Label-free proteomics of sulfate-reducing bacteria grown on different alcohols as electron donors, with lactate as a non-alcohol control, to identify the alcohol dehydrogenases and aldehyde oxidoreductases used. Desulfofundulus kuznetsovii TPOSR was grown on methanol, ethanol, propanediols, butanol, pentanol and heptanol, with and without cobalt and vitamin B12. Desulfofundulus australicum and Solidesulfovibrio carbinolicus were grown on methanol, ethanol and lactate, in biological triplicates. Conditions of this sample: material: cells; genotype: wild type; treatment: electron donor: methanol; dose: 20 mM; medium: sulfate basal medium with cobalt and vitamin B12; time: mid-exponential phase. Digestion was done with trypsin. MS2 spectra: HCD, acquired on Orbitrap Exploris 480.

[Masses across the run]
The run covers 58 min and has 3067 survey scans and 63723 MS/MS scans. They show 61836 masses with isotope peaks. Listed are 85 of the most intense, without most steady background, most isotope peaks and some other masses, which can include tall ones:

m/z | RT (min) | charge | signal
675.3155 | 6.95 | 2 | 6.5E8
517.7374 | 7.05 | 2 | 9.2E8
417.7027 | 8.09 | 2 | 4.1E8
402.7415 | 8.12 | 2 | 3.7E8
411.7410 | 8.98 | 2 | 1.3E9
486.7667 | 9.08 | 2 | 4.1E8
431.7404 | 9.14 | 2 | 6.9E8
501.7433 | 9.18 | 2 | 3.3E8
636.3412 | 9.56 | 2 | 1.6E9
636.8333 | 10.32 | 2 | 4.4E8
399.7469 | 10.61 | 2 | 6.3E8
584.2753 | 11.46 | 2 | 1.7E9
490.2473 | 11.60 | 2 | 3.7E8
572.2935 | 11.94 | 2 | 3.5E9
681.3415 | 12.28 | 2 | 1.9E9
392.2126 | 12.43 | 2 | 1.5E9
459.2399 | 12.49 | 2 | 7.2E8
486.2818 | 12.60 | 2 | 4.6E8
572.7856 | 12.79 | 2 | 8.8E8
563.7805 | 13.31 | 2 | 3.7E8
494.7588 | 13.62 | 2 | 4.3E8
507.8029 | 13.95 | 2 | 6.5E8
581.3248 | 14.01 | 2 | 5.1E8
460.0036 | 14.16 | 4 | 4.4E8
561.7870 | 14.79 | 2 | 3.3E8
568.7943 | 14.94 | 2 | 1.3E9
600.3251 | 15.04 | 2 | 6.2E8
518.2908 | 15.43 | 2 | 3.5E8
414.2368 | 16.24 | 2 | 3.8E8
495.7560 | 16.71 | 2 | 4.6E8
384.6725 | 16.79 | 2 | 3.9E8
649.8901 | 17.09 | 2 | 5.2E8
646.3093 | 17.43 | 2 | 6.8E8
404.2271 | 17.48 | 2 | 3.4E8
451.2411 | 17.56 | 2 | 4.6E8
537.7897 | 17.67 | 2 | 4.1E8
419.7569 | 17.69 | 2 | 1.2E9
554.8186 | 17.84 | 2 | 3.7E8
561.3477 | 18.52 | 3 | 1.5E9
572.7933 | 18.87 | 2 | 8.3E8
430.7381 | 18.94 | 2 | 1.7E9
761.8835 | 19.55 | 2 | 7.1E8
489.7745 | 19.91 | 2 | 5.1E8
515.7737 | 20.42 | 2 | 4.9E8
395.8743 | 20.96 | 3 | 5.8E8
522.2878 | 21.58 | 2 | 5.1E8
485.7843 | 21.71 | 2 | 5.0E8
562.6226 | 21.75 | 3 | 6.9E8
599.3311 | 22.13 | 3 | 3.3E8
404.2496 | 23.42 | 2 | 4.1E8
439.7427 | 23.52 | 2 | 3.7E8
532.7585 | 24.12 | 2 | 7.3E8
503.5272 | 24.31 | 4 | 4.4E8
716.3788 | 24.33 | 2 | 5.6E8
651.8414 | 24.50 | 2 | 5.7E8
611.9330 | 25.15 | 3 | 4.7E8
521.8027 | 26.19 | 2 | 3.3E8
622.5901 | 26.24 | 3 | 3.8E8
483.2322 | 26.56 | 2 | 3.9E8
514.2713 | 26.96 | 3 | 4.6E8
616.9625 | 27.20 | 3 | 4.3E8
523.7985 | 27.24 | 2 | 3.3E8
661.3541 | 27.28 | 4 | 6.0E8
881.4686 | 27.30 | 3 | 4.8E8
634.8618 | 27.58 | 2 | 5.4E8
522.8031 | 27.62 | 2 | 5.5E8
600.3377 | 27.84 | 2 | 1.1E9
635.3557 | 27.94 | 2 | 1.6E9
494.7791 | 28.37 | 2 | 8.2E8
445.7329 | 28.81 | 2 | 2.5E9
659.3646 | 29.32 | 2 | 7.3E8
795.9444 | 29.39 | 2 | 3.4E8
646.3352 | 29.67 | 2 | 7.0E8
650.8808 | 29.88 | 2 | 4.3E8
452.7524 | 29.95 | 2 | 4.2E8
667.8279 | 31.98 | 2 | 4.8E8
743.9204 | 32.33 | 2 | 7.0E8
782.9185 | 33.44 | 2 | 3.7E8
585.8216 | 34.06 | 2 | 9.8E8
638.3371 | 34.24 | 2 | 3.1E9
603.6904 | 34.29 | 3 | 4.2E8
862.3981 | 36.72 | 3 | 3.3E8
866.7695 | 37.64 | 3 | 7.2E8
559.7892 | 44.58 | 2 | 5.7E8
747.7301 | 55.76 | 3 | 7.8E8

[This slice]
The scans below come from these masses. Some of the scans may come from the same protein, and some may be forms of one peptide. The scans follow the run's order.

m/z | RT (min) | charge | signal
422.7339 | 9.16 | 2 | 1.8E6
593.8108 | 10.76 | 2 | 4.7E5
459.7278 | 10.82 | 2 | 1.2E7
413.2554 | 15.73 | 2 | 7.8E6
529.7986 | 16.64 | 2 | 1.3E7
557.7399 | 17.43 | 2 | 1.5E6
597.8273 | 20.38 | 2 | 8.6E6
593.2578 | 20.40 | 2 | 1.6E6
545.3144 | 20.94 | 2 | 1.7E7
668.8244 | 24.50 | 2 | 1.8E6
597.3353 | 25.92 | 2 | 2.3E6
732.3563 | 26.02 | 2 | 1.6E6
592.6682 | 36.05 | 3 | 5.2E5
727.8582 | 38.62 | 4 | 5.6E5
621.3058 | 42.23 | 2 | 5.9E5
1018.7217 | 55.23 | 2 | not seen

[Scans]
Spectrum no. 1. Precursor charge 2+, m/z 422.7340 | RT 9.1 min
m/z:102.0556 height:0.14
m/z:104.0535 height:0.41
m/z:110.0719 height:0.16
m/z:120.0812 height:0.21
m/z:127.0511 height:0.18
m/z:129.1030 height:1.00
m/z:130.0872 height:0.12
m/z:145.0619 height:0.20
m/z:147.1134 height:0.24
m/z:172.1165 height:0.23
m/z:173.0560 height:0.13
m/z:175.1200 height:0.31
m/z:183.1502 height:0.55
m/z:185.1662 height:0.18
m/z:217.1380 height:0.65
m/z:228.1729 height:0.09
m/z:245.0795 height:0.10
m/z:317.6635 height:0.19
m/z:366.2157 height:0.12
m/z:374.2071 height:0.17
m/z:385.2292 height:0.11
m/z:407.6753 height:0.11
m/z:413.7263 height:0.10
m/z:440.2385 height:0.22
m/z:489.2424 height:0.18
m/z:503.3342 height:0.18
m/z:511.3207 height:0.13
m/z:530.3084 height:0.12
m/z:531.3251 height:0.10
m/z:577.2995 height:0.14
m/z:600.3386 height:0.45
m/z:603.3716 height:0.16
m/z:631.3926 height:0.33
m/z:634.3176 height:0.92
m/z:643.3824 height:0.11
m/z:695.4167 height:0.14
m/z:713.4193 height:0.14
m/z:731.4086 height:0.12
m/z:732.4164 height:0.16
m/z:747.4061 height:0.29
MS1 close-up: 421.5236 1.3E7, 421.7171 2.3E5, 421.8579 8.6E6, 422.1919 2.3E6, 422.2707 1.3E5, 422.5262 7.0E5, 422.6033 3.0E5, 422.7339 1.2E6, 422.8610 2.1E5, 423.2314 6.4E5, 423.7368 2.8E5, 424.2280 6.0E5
Rank 1: unassigned

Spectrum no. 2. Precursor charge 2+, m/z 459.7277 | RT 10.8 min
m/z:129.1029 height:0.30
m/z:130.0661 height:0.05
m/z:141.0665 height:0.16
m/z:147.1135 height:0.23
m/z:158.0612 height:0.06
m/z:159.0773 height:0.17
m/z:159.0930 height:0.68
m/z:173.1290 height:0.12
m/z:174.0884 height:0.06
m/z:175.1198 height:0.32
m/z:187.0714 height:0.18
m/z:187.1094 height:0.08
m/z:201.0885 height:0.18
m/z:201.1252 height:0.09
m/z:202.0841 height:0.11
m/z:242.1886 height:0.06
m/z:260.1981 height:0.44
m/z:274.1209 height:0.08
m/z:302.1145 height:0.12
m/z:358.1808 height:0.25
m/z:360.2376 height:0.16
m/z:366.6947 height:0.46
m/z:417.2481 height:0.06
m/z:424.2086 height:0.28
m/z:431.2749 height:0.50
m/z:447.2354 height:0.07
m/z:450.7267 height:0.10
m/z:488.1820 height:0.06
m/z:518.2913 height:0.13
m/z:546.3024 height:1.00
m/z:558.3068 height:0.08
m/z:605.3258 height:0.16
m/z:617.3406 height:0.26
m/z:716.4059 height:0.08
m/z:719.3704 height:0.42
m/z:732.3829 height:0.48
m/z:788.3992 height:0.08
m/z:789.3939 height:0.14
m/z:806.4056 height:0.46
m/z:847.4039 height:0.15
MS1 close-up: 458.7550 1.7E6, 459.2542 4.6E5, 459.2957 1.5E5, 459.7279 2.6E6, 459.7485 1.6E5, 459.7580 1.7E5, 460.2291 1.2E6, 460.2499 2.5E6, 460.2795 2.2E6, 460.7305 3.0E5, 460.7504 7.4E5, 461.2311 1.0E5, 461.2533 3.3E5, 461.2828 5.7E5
Rank 1: ADWDAGKR (0.99)
From: UPF0434 protein C3Y92_02835 (C3Y92_02835, A0A4P6HK59, Solidesulfovibrio carbinolicus)
Fragment assignments: 159.0773 a2, 159.0930 imm(W), 175.1198 y1, 187.0714 b2, 274.1209 internal-DW-CO, 302.1145 internal-DW, 358.1808 y6-NH3²⁺, 360.2376 y3, 366.6947 y6²⁺, 424.2086 y7²⁺, 431.2749 y4, 450.7267 precursor-H2O²⁺, 488.1820 b4, 546.3024 y5, 732.3829 y6, 847.4039 y7

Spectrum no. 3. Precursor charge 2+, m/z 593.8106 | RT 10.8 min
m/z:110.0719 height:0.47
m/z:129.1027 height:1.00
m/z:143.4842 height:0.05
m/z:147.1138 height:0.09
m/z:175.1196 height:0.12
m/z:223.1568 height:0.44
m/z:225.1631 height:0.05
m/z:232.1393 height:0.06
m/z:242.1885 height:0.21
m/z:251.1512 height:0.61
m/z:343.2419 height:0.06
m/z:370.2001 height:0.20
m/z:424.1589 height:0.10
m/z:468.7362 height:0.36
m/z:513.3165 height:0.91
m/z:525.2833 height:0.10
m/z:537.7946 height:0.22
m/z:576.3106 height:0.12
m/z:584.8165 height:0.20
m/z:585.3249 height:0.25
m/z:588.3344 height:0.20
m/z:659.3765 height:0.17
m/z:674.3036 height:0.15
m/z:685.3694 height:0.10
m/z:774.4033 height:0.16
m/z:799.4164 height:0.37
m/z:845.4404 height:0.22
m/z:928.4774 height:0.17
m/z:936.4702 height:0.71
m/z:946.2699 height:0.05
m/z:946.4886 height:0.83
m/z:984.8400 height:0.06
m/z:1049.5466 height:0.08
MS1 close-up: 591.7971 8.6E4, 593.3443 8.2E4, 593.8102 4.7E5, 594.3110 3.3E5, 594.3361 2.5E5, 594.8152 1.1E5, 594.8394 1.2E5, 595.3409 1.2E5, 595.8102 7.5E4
Rank 1: HLHNGDPLAGR (0.99)
From: Peptidoglycan-binding protein (C3Y92_19290, A0A4P6HR17, Solidesulfovibrio carbinolicus)
Fragment assignments: 110.0719 imm(H), 175.1196 y1, 223.1568 a2, 232.1393 y2, 251.1512 b2, 370.2001 b3-H2O, 424.1589 internal-HNGD, 468.7362 y9²⁺, 513.3165 y5, 525.2833 y10²⁺, 674.3036 b6, 685.3694 y7, 799.4164 y8, 936.4702 y9, 1049.5466 y10
Probable second peptide in the scan: LKTADAPGSSIK (2+, m/z 594.34): 147.1138 y1, 242.1885 b2, 588.3344 y6, 659.3765 y7, 774.4033 y8, 845.4404 y9, 928.4774 b10, 946.4886 y10

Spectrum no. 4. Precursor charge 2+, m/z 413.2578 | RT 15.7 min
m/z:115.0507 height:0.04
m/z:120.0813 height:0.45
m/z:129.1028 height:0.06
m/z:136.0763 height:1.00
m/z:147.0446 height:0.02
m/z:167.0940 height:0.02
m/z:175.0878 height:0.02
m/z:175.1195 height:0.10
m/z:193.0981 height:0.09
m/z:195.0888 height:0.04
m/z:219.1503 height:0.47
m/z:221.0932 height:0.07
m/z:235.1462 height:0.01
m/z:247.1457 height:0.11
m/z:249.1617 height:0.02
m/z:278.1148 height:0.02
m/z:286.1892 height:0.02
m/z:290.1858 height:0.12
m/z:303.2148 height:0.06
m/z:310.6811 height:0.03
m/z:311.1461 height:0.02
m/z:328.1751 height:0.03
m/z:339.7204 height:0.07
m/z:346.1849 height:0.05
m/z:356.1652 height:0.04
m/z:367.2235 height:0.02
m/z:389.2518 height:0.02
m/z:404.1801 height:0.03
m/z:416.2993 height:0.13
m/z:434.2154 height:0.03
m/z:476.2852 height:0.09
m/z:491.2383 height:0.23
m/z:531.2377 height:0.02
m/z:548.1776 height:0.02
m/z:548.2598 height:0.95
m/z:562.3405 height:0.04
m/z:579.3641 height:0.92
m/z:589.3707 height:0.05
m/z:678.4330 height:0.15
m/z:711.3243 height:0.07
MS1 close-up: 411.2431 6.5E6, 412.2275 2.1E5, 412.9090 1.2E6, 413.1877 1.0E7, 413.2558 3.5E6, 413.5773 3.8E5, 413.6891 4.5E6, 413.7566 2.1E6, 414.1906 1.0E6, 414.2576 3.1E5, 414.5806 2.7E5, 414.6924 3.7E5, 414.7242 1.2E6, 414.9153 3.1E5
Rank 1: HGKSIKR (0.45)
From: Sulfatase-like hydrolase/transferase (GFC01_05775, A0A6N7IRL7, Desulfofundulus thermobenzoicus), if the peptide is right
Fragment assignments: 167.0940 a2, 175.1195 y1, 195.0888 b2, 286.1892 y2-NH3, 303.2148 y2, 416.2993 y3

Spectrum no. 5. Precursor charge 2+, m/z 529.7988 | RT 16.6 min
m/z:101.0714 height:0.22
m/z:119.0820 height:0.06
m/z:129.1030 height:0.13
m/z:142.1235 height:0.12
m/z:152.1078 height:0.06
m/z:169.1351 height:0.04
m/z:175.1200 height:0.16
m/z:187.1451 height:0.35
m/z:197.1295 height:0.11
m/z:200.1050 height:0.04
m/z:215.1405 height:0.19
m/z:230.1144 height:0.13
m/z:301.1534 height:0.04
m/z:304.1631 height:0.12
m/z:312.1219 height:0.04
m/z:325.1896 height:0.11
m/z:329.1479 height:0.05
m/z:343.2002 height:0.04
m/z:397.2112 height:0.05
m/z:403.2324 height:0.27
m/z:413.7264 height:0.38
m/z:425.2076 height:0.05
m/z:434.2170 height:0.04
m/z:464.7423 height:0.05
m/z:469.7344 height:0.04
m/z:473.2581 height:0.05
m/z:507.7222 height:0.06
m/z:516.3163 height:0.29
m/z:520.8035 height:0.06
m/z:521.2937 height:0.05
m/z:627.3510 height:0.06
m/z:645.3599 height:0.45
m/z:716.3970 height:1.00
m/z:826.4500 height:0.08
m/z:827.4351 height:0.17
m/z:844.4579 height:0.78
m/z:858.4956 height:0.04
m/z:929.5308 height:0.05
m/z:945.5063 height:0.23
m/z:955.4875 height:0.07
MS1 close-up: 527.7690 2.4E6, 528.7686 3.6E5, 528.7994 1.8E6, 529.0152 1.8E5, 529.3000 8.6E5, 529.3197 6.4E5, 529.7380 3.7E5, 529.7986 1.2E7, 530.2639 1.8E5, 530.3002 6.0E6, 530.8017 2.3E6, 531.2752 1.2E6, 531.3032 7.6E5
Rank 1: LTQAEIVER (0.99)
From: Carbohydrate kinase family protein (C3Y92_08735, A0A4P6HKX3, Solidesulfovibrio carbinolicus)
Fragment assignments: 101.0714 imm(Q), 175.1200 y1, 187.1451 a2, 197.1295 b2-H2O, 200.1050 internal-QA, 215.1405 b2, 230.1144 internal-TQ, 301.1534 internal-TQA, 304.1631 y2, 325.1896 b3-H2O, 329.1479 internal-QAE, 343.2002 b3, 397.2112 b4-NH3, 403.2324 y3, 413.7264 y7-H2O²⁺, 464.7423 y8-NH3²⁺, 473.2581 y8²⁺, 516.3163 y4, 627.3510 y5-H2O, 645.3599 y5, 716.3970 y6, 826.4500 y7-H2O, 827.4351 y7-NH3, 844.4579 y7, 945.5063 y8

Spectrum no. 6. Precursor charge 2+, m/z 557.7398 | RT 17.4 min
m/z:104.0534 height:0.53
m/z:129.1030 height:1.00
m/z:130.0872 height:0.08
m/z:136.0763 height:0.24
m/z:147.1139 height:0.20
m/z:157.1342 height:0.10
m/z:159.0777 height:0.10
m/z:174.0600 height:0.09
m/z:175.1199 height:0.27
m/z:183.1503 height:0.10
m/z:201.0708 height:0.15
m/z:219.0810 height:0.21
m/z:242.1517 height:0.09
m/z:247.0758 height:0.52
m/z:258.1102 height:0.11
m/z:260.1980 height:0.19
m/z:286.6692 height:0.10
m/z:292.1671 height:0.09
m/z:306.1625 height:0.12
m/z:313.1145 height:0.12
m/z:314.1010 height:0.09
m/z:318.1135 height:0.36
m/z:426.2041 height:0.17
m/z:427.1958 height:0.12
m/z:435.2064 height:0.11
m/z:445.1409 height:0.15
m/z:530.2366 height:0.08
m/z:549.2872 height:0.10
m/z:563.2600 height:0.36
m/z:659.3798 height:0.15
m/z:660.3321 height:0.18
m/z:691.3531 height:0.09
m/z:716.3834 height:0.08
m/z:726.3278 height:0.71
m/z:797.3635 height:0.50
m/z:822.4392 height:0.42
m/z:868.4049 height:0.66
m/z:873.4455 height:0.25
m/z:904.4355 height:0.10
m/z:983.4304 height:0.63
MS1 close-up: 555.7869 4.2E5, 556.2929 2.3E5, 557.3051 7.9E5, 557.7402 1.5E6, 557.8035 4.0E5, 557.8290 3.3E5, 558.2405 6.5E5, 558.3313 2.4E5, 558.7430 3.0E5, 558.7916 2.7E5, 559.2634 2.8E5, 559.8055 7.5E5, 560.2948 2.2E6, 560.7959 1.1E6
Rank 1: MDAAYQEMR (0.99)
From: 1-acyl-sn-glycerol-3-phosphate acyltransferase (C3Y92_03665, A0A4P6HMQ1, Solidesulfovibrio carbinolicus)
Fragment assignments: 104.0534 imm(M), 136.0763 imm(Y), 175.1199 y1, 219.0810 a2, 247.0758 b2, 258.1102 internal-QE, 306.1625 y2, 318.1135 b3, 435.2064 y3, 563.2600 y4, 726.3278 y5, 797.3635 y6, 868.4049 y7, 983.4304 y8

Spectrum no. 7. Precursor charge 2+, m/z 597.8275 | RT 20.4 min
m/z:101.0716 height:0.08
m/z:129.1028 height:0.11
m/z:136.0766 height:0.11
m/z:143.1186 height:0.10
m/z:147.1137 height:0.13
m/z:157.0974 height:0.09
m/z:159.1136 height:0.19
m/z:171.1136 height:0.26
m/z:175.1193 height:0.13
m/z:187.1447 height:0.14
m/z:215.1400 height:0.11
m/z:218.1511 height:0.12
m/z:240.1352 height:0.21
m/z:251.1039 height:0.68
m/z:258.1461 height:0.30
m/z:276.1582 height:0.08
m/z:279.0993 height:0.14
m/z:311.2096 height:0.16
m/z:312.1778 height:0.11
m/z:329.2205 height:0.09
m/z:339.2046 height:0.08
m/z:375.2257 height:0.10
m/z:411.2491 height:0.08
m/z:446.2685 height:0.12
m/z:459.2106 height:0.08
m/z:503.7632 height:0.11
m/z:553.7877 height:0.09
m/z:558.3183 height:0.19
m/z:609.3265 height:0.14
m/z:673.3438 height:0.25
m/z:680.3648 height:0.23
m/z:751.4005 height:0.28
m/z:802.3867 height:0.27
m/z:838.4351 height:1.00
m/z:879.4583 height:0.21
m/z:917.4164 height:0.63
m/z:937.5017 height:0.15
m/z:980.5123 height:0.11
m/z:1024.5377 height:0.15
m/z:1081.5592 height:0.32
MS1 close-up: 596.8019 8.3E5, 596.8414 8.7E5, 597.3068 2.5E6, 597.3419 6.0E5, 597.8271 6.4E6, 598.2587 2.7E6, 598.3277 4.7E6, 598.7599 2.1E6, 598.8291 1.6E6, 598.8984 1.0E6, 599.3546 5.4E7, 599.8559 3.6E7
Rank 1: LGSVSAAYAVEK (0.99)
From: Carbohydrate kinase family protein (C3Y92_08735, A0A4P6HKX3, Solidesulfovibrio carbinolicus)
Fragment assignments: 129.1028 y1-H2O, 136.0766 imm(Y), 143.1186 a2, 147.1137 y1, 171.1136 b2, 240.1352 b3-H2O, 258.1461 b3, 276.1582 y2, 339.2046 b4-H2O, 375.2257 y3, 503.7632 y10-H2O²⁺, 609.3265 y5, 680.3648 y6, 751.4005 y7, 838.4351 y8, 937.5017 y9, 1024.5377 y10, 1081.5592 y11
Probable second peptide in the scan: DYDEDFVHR (2+, m/z 598.26): 175.1193 y1, 279.0993 b2, 312.1778 y2, 411.2491 y3, 558.3183 y4, 673.3438 y5, 802.3867 y6, 917.4164 y7

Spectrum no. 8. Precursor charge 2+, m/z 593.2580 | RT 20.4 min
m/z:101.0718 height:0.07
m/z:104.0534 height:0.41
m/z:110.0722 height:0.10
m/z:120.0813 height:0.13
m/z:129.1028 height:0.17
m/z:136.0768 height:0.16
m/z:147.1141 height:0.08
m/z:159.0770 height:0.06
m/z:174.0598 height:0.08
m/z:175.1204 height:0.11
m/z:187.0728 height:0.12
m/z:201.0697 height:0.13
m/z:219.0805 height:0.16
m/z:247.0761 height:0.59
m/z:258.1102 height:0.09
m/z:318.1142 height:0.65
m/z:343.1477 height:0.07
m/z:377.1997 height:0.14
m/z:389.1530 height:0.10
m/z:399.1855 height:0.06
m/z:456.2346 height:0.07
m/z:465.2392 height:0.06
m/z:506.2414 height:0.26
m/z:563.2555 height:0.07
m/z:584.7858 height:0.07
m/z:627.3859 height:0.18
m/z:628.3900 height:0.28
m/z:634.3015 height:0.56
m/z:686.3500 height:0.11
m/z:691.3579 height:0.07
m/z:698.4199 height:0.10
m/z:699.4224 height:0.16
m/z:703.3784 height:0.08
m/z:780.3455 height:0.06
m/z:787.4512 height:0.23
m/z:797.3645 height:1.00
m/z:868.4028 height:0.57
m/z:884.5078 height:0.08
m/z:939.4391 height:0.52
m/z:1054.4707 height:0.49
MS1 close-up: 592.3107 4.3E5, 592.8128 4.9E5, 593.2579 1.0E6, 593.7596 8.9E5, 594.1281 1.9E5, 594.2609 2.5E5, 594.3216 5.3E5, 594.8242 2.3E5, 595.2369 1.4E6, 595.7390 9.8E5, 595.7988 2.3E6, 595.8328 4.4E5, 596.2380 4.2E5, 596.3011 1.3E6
Against scan 6, the neutral mass is about 71.04 Da heavier. The peaks in common include that scan's b2 and b3. Moved by the same mass: scan 6's y2 to 377.1997 (y3 here), y3 to 506.2414 (y4 here), y4 to 634.3015 (y5 here), y5 to 797.3645 (y6 here), y6 to 868.4028 (y7 here).
Rank 1: MDAAYQEMRA (0.99)
From: 1-acyl-sn-glycerol-3-phosphate acyltransferase (C3Y92_03665, A0A4P6HMQ1, Solidesulfovibrio carbinolicus)
Fragment assignments: 101.0718 imm(Q), 104.0534 imm(M), 136.0768 imm(Y), 159.0770 internal-DA-CO, 187.0728 internal-DA, 219.0805 a2, 247.0761 b2, 258.1102 internal-QE, 318.1142 b3, 377.1997 y3, 389.1530 b4, 399.1855 y6²⁺, 506.2414 y4, 634.3015 y5, 780.3455 y6-NH3, 797.3645 y6, 868.4028 y7, 939.4391 y8, 1054.4707 y9

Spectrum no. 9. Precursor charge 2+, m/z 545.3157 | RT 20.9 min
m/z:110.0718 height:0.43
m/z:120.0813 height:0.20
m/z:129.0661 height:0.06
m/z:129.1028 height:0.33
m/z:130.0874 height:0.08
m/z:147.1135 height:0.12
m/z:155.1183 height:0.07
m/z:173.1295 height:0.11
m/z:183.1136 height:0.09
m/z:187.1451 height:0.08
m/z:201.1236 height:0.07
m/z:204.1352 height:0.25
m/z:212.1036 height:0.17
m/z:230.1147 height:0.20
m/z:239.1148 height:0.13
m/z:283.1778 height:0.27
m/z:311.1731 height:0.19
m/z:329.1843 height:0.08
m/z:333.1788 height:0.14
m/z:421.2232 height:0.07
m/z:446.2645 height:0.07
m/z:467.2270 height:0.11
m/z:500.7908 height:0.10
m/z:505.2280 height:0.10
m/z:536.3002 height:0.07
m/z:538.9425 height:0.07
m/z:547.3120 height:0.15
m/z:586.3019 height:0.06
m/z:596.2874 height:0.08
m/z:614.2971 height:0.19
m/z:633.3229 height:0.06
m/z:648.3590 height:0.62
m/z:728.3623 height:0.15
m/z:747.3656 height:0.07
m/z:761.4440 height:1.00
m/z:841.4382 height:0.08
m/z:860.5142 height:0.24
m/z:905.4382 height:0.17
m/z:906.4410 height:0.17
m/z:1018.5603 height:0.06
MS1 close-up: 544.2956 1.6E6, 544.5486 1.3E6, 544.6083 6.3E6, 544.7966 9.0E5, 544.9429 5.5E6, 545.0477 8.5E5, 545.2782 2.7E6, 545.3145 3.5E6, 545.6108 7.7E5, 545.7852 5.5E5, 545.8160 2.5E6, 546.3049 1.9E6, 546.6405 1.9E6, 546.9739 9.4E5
Rank 1: AGTVITTLGEK (0.99)
From: Carbohydrate kinase family protein (C3Y92_08735, A0A4P6HKX3, Solidesulfovibrio carbinolicus)
Fragment assignments: 129.0661 b2, 129.1028 y1-H2O, 130.0874 y1-NH3, 147.1135 y1, 173.1295 internal-TV-CO, 183.1136 internal-TV-H2O, 201.1236 internal-TV, 212.1036 b3-H2O, 230.1147 b3, 311.1731 b4-H2O, 329.1843 b4, 333.1788 y3, 446.2645 y4, 500.7908 y10-H2O²⁺, 547.3120 y5, 648.3590 y6, 761.4440 y7, 860.5142 y8
Probable second peptide in the scan: HTLDFLSANKDADGK (3+, m/z 544.61): 204.1352 y2, 239.1148 b2, 467.2270 b4, 505.2280 y5, 614.2971 b5, 633.3229 y6, 747.3656 y7, 905.4382 y9

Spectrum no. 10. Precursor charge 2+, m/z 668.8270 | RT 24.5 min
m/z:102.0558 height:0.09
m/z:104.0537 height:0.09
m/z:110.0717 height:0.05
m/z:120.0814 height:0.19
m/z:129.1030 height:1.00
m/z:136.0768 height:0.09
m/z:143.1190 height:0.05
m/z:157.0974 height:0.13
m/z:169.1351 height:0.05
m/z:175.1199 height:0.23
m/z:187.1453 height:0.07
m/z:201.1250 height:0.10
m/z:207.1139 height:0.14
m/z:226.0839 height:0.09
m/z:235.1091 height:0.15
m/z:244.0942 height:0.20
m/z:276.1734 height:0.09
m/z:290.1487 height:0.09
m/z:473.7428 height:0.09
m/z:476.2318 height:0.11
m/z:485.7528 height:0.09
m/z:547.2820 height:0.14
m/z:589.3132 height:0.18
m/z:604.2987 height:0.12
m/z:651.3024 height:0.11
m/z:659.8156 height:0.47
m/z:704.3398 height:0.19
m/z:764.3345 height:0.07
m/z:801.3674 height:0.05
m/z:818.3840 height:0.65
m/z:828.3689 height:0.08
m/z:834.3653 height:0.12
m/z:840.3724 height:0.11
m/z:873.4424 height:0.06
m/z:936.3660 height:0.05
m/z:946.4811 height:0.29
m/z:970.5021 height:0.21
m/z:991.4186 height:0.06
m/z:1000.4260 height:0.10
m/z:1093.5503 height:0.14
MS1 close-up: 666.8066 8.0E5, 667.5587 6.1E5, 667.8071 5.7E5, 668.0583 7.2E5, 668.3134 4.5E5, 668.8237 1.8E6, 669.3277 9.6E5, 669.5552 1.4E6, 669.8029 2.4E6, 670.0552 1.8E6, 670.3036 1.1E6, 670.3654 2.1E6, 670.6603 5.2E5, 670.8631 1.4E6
Rank 1: ENFKNDLWDR (0.90)
From: 1-acyl-sn-glycerol-3-phosphate acyltransferase (C3Y92_03665, A0A4P6HMQ1, Solidesulfovibrio carbinolicus)
Fragment assignments: 102.0558 a1, 120.0814 imm(F), 175.1199 y1, 226.0839 b2-H2O, 244.0942 b2, 276.1734 internal-FK, 290.1487 y2, 473.7428 y7²⁺, 476.2318 y3, 547.2820 y8²⁺, 589.3132 y4, 604.2987 y9²⁺, 659.8156 precursor-H2O²⁺, 704.3398 y5, 818.3840 y6, 946.4811 y7, 1093.5503 y8

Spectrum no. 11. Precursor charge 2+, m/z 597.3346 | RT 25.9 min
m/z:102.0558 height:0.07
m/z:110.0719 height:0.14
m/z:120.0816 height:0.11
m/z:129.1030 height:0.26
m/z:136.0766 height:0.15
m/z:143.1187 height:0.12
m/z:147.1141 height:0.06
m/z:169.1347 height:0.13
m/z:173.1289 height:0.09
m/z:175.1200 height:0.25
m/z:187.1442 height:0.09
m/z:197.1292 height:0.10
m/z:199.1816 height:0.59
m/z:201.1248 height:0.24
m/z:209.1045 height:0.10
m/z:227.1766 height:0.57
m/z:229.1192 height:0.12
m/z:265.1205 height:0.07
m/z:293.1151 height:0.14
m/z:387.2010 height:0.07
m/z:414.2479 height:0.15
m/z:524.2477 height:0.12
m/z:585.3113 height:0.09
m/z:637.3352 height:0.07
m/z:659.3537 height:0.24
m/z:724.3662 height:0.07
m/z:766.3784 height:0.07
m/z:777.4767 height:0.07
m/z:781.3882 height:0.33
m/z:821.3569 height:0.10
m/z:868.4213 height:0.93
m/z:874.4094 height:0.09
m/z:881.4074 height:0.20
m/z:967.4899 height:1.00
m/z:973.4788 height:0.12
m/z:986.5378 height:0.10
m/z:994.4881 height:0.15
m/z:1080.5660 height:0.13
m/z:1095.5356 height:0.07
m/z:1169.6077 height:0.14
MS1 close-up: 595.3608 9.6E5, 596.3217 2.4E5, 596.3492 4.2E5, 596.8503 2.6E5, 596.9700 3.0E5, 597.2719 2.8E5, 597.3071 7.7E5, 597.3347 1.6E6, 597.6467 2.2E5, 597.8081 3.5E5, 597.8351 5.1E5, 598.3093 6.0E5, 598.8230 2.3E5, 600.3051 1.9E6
Rank 1: ILVSGSLAYDR (0.99)
From: Carbohydrate kinase family protein (C3Y92_08735, A0A4P6HKX3, Solidesulfovibrio carbinolicus)
Fragment assignments: 136.0766 imm(Y), 173.1289 internal-SL-CO, 175.1200 y1, 199.1816 a2, 201.1248 internal-SL, 227.1766 b2, 524.2477 y4, 637.3352 y5, 724.3662 y6, 781.3882 y7, 868.4213 y8, 967.4899 y9, 1080.5660 y10

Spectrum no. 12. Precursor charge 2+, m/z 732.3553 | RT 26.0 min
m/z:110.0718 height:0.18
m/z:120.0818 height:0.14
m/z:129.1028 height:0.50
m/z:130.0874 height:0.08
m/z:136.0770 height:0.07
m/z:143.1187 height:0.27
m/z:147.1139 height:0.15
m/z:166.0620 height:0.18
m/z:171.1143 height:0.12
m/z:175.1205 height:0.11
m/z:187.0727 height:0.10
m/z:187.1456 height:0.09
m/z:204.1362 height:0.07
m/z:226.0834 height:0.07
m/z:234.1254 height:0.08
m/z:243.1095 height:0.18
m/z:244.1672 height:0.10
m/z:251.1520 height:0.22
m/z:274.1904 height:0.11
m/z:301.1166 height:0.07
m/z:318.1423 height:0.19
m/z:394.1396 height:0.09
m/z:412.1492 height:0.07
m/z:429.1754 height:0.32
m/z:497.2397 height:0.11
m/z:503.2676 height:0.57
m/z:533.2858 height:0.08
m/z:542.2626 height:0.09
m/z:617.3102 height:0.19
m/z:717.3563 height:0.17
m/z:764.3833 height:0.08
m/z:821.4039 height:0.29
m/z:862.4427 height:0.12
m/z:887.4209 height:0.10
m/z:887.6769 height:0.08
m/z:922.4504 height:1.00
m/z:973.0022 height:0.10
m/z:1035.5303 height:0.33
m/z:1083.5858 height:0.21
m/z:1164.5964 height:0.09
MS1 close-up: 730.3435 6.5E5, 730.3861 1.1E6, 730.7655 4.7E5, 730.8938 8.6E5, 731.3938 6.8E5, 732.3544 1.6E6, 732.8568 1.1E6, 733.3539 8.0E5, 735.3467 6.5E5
Rank 1: ADNQITGFNPGAMK (0.99)
From: Carbohydrate kinase family protein (C3Y92_08735, A0A4P6HKX3, Solidesulfovibrio carbinolicus)
Fragment assignments: 120.0818 imm(F), 129.1028 y1-H2O, 130.0874 y1-NH3, 147.1139 y1, 187.0727 b2, 243.1095 internal-NQ, 301.1166 b3, 412.1492 b4-NH3, 429.1754 b4, 503.2676 y5, 542.2626 b5, 617.3102 y6, 764.3833 y7, 821.4039 y8, 922.4504 y9, 1035.5303 y10

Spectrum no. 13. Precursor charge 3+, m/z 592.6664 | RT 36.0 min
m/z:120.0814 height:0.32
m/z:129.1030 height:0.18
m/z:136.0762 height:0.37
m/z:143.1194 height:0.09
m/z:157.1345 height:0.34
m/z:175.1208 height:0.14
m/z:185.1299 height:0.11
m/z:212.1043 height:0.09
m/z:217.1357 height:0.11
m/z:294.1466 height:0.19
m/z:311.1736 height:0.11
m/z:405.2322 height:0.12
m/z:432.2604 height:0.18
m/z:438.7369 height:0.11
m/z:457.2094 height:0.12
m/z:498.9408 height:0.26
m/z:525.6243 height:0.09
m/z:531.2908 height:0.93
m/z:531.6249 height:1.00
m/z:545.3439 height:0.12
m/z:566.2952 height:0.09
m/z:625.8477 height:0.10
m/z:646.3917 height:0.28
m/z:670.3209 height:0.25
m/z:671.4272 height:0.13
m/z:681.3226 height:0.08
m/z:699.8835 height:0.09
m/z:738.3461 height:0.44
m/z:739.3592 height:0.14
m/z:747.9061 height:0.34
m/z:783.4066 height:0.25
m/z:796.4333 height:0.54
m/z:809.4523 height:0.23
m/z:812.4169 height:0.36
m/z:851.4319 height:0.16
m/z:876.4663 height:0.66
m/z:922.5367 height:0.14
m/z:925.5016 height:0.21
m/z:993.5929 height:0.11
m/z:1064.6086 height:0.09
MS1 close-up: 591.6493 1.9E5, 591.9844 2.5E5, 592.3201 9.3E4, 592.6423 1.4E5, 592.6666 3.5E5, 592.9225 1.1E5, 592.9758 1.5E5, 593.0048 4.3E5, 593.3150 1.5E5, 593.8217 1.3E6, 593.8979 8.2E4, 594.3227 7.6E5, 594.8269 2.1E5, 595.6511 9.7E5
Rank 1: ALPPFDAAALYTLKER (0.99)
From: 1-acyl-sn-glycerol-3-phosphate acyltransferase (C3Y92_03665, A0A4P6HMQ1, Solidesulfovibrio carbinolicus)
Fragment assignments: 120.0814 imm(F), 136.0762 imm(Y), 157.1345 a2, 175.1208 y1, 185.1299 b2, 405.2322 y6²⁺, 432.2604 y3, 457.2094 internal-PPFD, 498.9408 y13³⁺, 531.2908 y14³⁺, 531.6249 y14³⁺ isotope, 545.3439 y4, 625.8477 y11²⁺, 646.3917 y5, 747.9061 y13²⁺, 783.4066 b8, 796.4333 y14²⁺, 809.4523 y6, 922.5367 y7, 993.5929 y8, 1064.6086 y9
Probable second peptide in the scan: YRFPTFILGDGYQAK (3+, m/z 592.65): 566.2952 y5, 681.3226 y6, 738.3461 y7, 812.4169 b6, 851.4319 y8, 925.5016 b7

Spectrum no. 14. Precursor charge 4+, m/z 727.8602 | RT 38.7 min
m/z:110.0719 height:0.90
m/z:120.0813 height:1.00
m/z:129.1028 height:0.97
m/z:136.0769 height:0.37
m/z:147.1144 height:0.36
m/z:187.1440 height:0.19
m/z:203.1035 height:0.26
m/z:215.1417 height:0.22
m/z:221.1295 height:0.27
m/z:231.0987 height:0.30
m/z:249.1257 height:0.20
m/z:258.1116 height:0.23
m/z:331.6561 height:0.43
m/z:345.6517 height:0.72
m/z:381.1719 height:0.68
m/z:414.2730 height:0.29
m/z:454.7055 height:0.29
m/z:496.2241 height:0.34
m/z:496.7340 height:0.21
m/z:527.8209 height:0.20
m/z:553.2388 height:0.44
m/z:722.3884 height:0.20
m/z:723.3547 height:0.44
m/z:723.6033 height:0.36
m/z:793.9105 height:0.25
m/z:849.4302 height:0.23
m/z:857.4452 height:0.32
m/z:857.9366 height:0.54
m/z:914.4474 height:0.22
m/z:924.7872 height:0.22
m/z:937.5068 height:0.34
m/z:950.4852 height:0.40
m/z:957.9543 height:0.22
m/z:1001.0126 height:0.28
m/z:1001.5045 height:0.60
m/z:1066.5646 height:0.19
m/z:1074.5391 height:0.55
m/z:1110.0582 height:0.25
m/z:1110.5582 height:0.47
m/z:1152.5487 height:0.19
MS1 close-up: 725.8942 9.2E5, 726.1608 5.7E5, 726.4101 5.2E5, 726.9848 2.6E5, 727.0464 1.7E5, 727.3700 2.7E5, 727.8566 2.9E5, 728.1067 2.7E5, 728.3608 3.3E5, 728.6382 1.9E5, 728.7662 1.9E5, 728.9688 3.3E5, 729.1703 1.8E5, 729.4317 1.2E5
Rank 1: HGTQEHAFTWQEFTDRYAAAFGPLK (0.90)
From: Carbohydrate kinase family protein (C3Y92_08735, A0A4P6HKX3, Solidesulfovibrio carbinolicus)
Fragment assignments: 110.0719 imm(H), 120.0813 imm(F), 129.1028 y1-H2O, 136.0769 imm(Y), 147.1144 y1, 221.1295 internal-FT-CO, 249.1257 internal-FT, 258.1116 internal-QE, 345.6517 b6²⁺, 381.1719 b7²⁺, 414.2730 y4, 454.7055 b8²⁺, 496.2241 b9-H2O²⁺, 553.2388 b5, 723.3547 precursor-H2O⁴⁺, 723.6033 precursor-NH3⁴⁺, 857.4452 y15²⁺, 937.5068 y9, 950.4852 y16²⁺, 1001.0126 y17²⁺, 1074.5391 y18²⁺, 1110.0582 y19²⁺, 1110.5582 y19²⁺ isotope

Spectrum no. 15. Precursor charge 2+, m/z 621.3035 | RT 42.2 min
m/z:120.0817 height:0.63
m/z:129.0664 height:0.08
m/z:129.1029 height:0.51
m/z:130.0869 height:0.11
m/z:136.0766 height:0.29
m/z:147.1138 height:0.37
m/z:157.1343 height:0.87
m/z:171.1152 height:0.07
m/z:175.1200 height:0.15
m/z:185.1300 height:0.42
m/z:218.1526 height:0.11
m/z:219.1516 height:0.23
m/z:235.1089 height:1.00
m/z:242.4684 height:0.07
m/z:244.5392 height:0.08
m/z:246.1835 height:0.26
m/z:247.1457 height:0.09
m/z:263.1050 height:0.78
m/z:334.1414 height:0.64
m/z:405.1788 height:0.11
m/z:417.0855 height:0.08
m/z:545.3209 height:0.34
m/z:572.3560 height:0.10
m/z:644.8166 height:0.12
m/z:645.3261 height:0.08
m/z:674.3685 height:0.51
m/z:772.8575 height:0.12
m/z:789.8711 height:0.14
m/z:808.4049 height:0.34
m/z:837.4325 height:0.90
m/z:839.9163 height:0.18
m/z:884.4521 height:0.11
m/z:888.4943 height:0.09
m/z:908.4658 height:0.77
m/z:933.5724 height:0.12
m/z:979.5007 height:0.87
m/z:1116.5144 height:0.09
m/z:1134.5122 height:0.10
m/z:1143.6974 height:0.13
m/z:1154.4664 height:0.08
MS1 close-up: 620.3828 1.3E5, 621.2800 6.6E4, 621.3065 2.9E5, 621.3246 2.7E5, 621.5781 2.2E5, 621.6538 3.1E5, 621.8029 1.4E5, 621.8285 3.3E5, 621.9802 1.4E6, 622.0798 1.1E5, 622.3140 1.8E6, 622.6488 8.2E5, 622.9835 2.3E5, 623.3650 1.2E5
Rank 1: DFAAYEAWLR (0.99)
From: Carbohydrate kinase family protein (C3Y92_08735, A0A4P6HKX3, Solidesulfovibrio carbinolicus)
Fragment assignments: 120.0817 imm(F), 136.0766 imm(Y), 175.1200 y1, 235.1089 a2, 263.1050 b2, 334.1414 b3, 405.1788 b4, 545.3209 y4, 674.3685 y5, 837.4325 y6, 908.4658 y7, 979.5007 y8

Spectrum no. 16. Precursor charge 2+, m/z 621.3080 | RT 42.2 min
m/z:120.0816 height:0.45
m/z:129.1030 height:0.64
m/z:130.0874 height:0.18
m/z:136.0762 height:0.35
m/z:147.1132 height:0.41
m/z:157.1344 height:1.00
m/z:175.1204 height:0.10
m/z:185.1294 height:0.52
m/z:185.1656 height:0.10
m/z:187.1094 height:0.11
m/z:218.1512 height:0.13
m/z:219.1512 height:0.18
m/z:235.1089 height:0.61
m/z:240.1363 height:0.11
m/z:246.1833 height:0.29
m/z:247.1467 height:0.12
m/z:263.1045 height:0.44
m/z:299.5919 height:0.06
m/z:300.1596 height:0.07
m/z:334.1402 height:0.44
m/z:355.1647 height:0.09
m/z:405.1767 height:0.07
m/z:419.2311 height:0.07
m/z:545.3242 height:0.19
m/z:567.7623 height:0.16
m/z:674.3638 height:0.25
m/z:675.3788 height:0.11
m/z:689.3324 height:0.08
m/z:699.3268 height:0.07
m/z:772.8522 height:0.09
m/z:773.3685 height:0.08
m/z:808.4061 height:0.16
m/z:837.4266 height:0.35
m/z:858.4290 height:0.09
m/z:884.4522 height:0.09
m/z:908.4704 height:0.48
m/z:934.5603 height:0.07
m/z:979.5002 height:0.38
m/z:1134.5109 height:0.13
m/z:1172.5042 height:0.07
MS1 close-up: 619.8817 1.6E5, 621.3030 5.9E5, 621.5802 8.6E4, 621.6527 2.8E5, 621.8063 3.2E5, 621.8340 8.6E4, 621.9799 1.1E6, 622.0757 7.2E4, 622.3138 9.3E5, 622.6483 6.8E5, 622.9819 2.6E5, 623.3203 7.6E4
Same precursor as scan 15 and at about the same time. Shared peaks include scan 15's b3, b4, y1, y4, y5, y6, y7 and y8.
Rank 1: DFAAYEAWLR (0.99)
From: Carbohydrate kinase family protein (C3Y92_08735, A0A4P6HKX3, Solidesulfovibrio carbinolicus)
Fragment assignments: 120.0816 imm(F), 136.0762 imm(Y), 175.1204 y1, 235.1089 a2, 263.1045 b2, 334.1402 b3, 405.1767 b4, 545.3242 y4, 674.3638 y5, 837.4266 y6, 908.4704 y7, 979.5002 y8

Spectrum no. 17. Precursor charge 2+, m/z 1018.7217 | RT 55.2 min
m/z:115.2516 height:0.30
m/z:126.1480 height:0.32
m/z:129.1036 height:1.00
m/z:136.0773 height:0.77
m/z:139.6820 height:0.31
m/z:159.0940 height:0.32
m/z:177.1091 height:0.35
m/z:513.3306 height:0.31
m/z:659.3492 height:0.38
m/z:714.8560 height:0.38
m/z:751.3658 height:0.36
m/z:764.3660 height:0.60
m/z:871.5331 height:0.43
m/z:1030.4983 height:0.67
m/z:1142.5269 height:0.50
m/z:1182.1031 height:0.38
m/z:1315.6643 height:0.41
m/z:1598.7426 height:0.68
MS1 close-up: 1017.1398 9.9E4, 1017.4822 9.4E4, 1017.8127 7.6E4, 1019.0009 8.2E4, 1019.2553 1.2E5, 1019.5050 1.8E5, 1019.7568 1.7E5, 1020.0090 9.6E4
Rank 1: none found

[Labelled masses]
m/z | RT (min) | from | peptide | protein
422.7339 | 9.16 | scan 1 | unlabelled | -
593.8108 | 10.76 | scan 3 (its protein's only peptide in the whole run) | HLHNGDPLAGR | Peptidoglycan-binding protein (A0A4P6HR17) (rests on one peptide)
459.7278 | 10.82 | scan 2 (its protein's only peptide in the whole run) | ADWDAGKR | UPF0434 protein C3Y92_02835 (A0A4P6HK59) (rests on one peptide)
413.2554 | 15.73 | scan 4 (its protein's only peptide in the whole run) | HGKSIKR (only a guess) | Sulfatase-like hydrolase/transferase (A0A6N7IRL7), if the peptide is right (rests on one peptide)
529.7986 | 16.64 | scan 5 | LTQAEIVER | Carbohydrate kinase family protein (A0A4P6HKX3)
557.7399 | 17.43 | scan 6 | MDAAYQEMR | 1-acyl-sn-glycerol-3-phosphate acyltransferase (A0A4P6HMQ1)
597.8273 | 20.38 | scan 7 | LGSVSAAYAVEK | Carbohydrate kinase family protein (A0A4P6HKX3)
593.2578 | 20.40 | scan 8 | MDAAYQEMRA | 1-acyl-sn-glycerol-3-phosphate acyltransferase (A0A4P6HMQ1)
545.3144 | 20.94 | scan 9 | AGTVITTLGEK | Carbohydrate kinase family protein (A0A4P6HKX3)
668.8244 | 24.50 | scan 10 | ENFKNDLWDR | 1-acyl-sn-glycerol-3-phosphate acyltransferase (A0A4P6HMQ1)
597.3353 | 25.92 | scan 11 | ILVSGSLAYDR | Carbohydrate kinase family protein (A0A4P6HKX3)
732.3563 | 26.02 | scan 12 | ADNQITGFNPGAMK | Carbohydrate kinase family protein (A0A4P6HKX3)
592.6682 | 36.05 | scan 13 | ALPPFDAAALYTLKER | 1-acyl-sn-glycerol-3-phosphate acyltransferase (A0A4P6HMQ1)
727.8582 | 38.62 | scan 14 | HGTQEHAFTWQEFTDRYAAAFGPLK | Carbohydrate kinase family protein (A0A4P6HKX3)
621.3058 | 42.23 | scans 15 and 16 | DFAAYEAWLR | Carbohydrate kinase family protein (A0A4P6HKX3)
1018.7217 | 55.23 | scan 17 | unlabelled | -

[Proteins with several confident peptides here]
- Scans 5, 7, 9, 11, 12, 14, 15 and 16: 7 peptides of Carbohydrate kinase family protein (C3Y92_08735, A0A4P6HKX3, Solidesulfovibrio carbinolicus). These scans cover residues 3-13, 73-82, 109-122, 205-224 and 275-311 of its 311 residues.
- Scans 6, 8, 10 and 13: 4 peptides of 1-acyl-sn-glycerol-3-phosphate acyltransferase (C3Y92_03665, A0A4P6HMQ1, Solidesulfovibrio carbinolicus). These scans cover residues 202-237 of its 237 residues.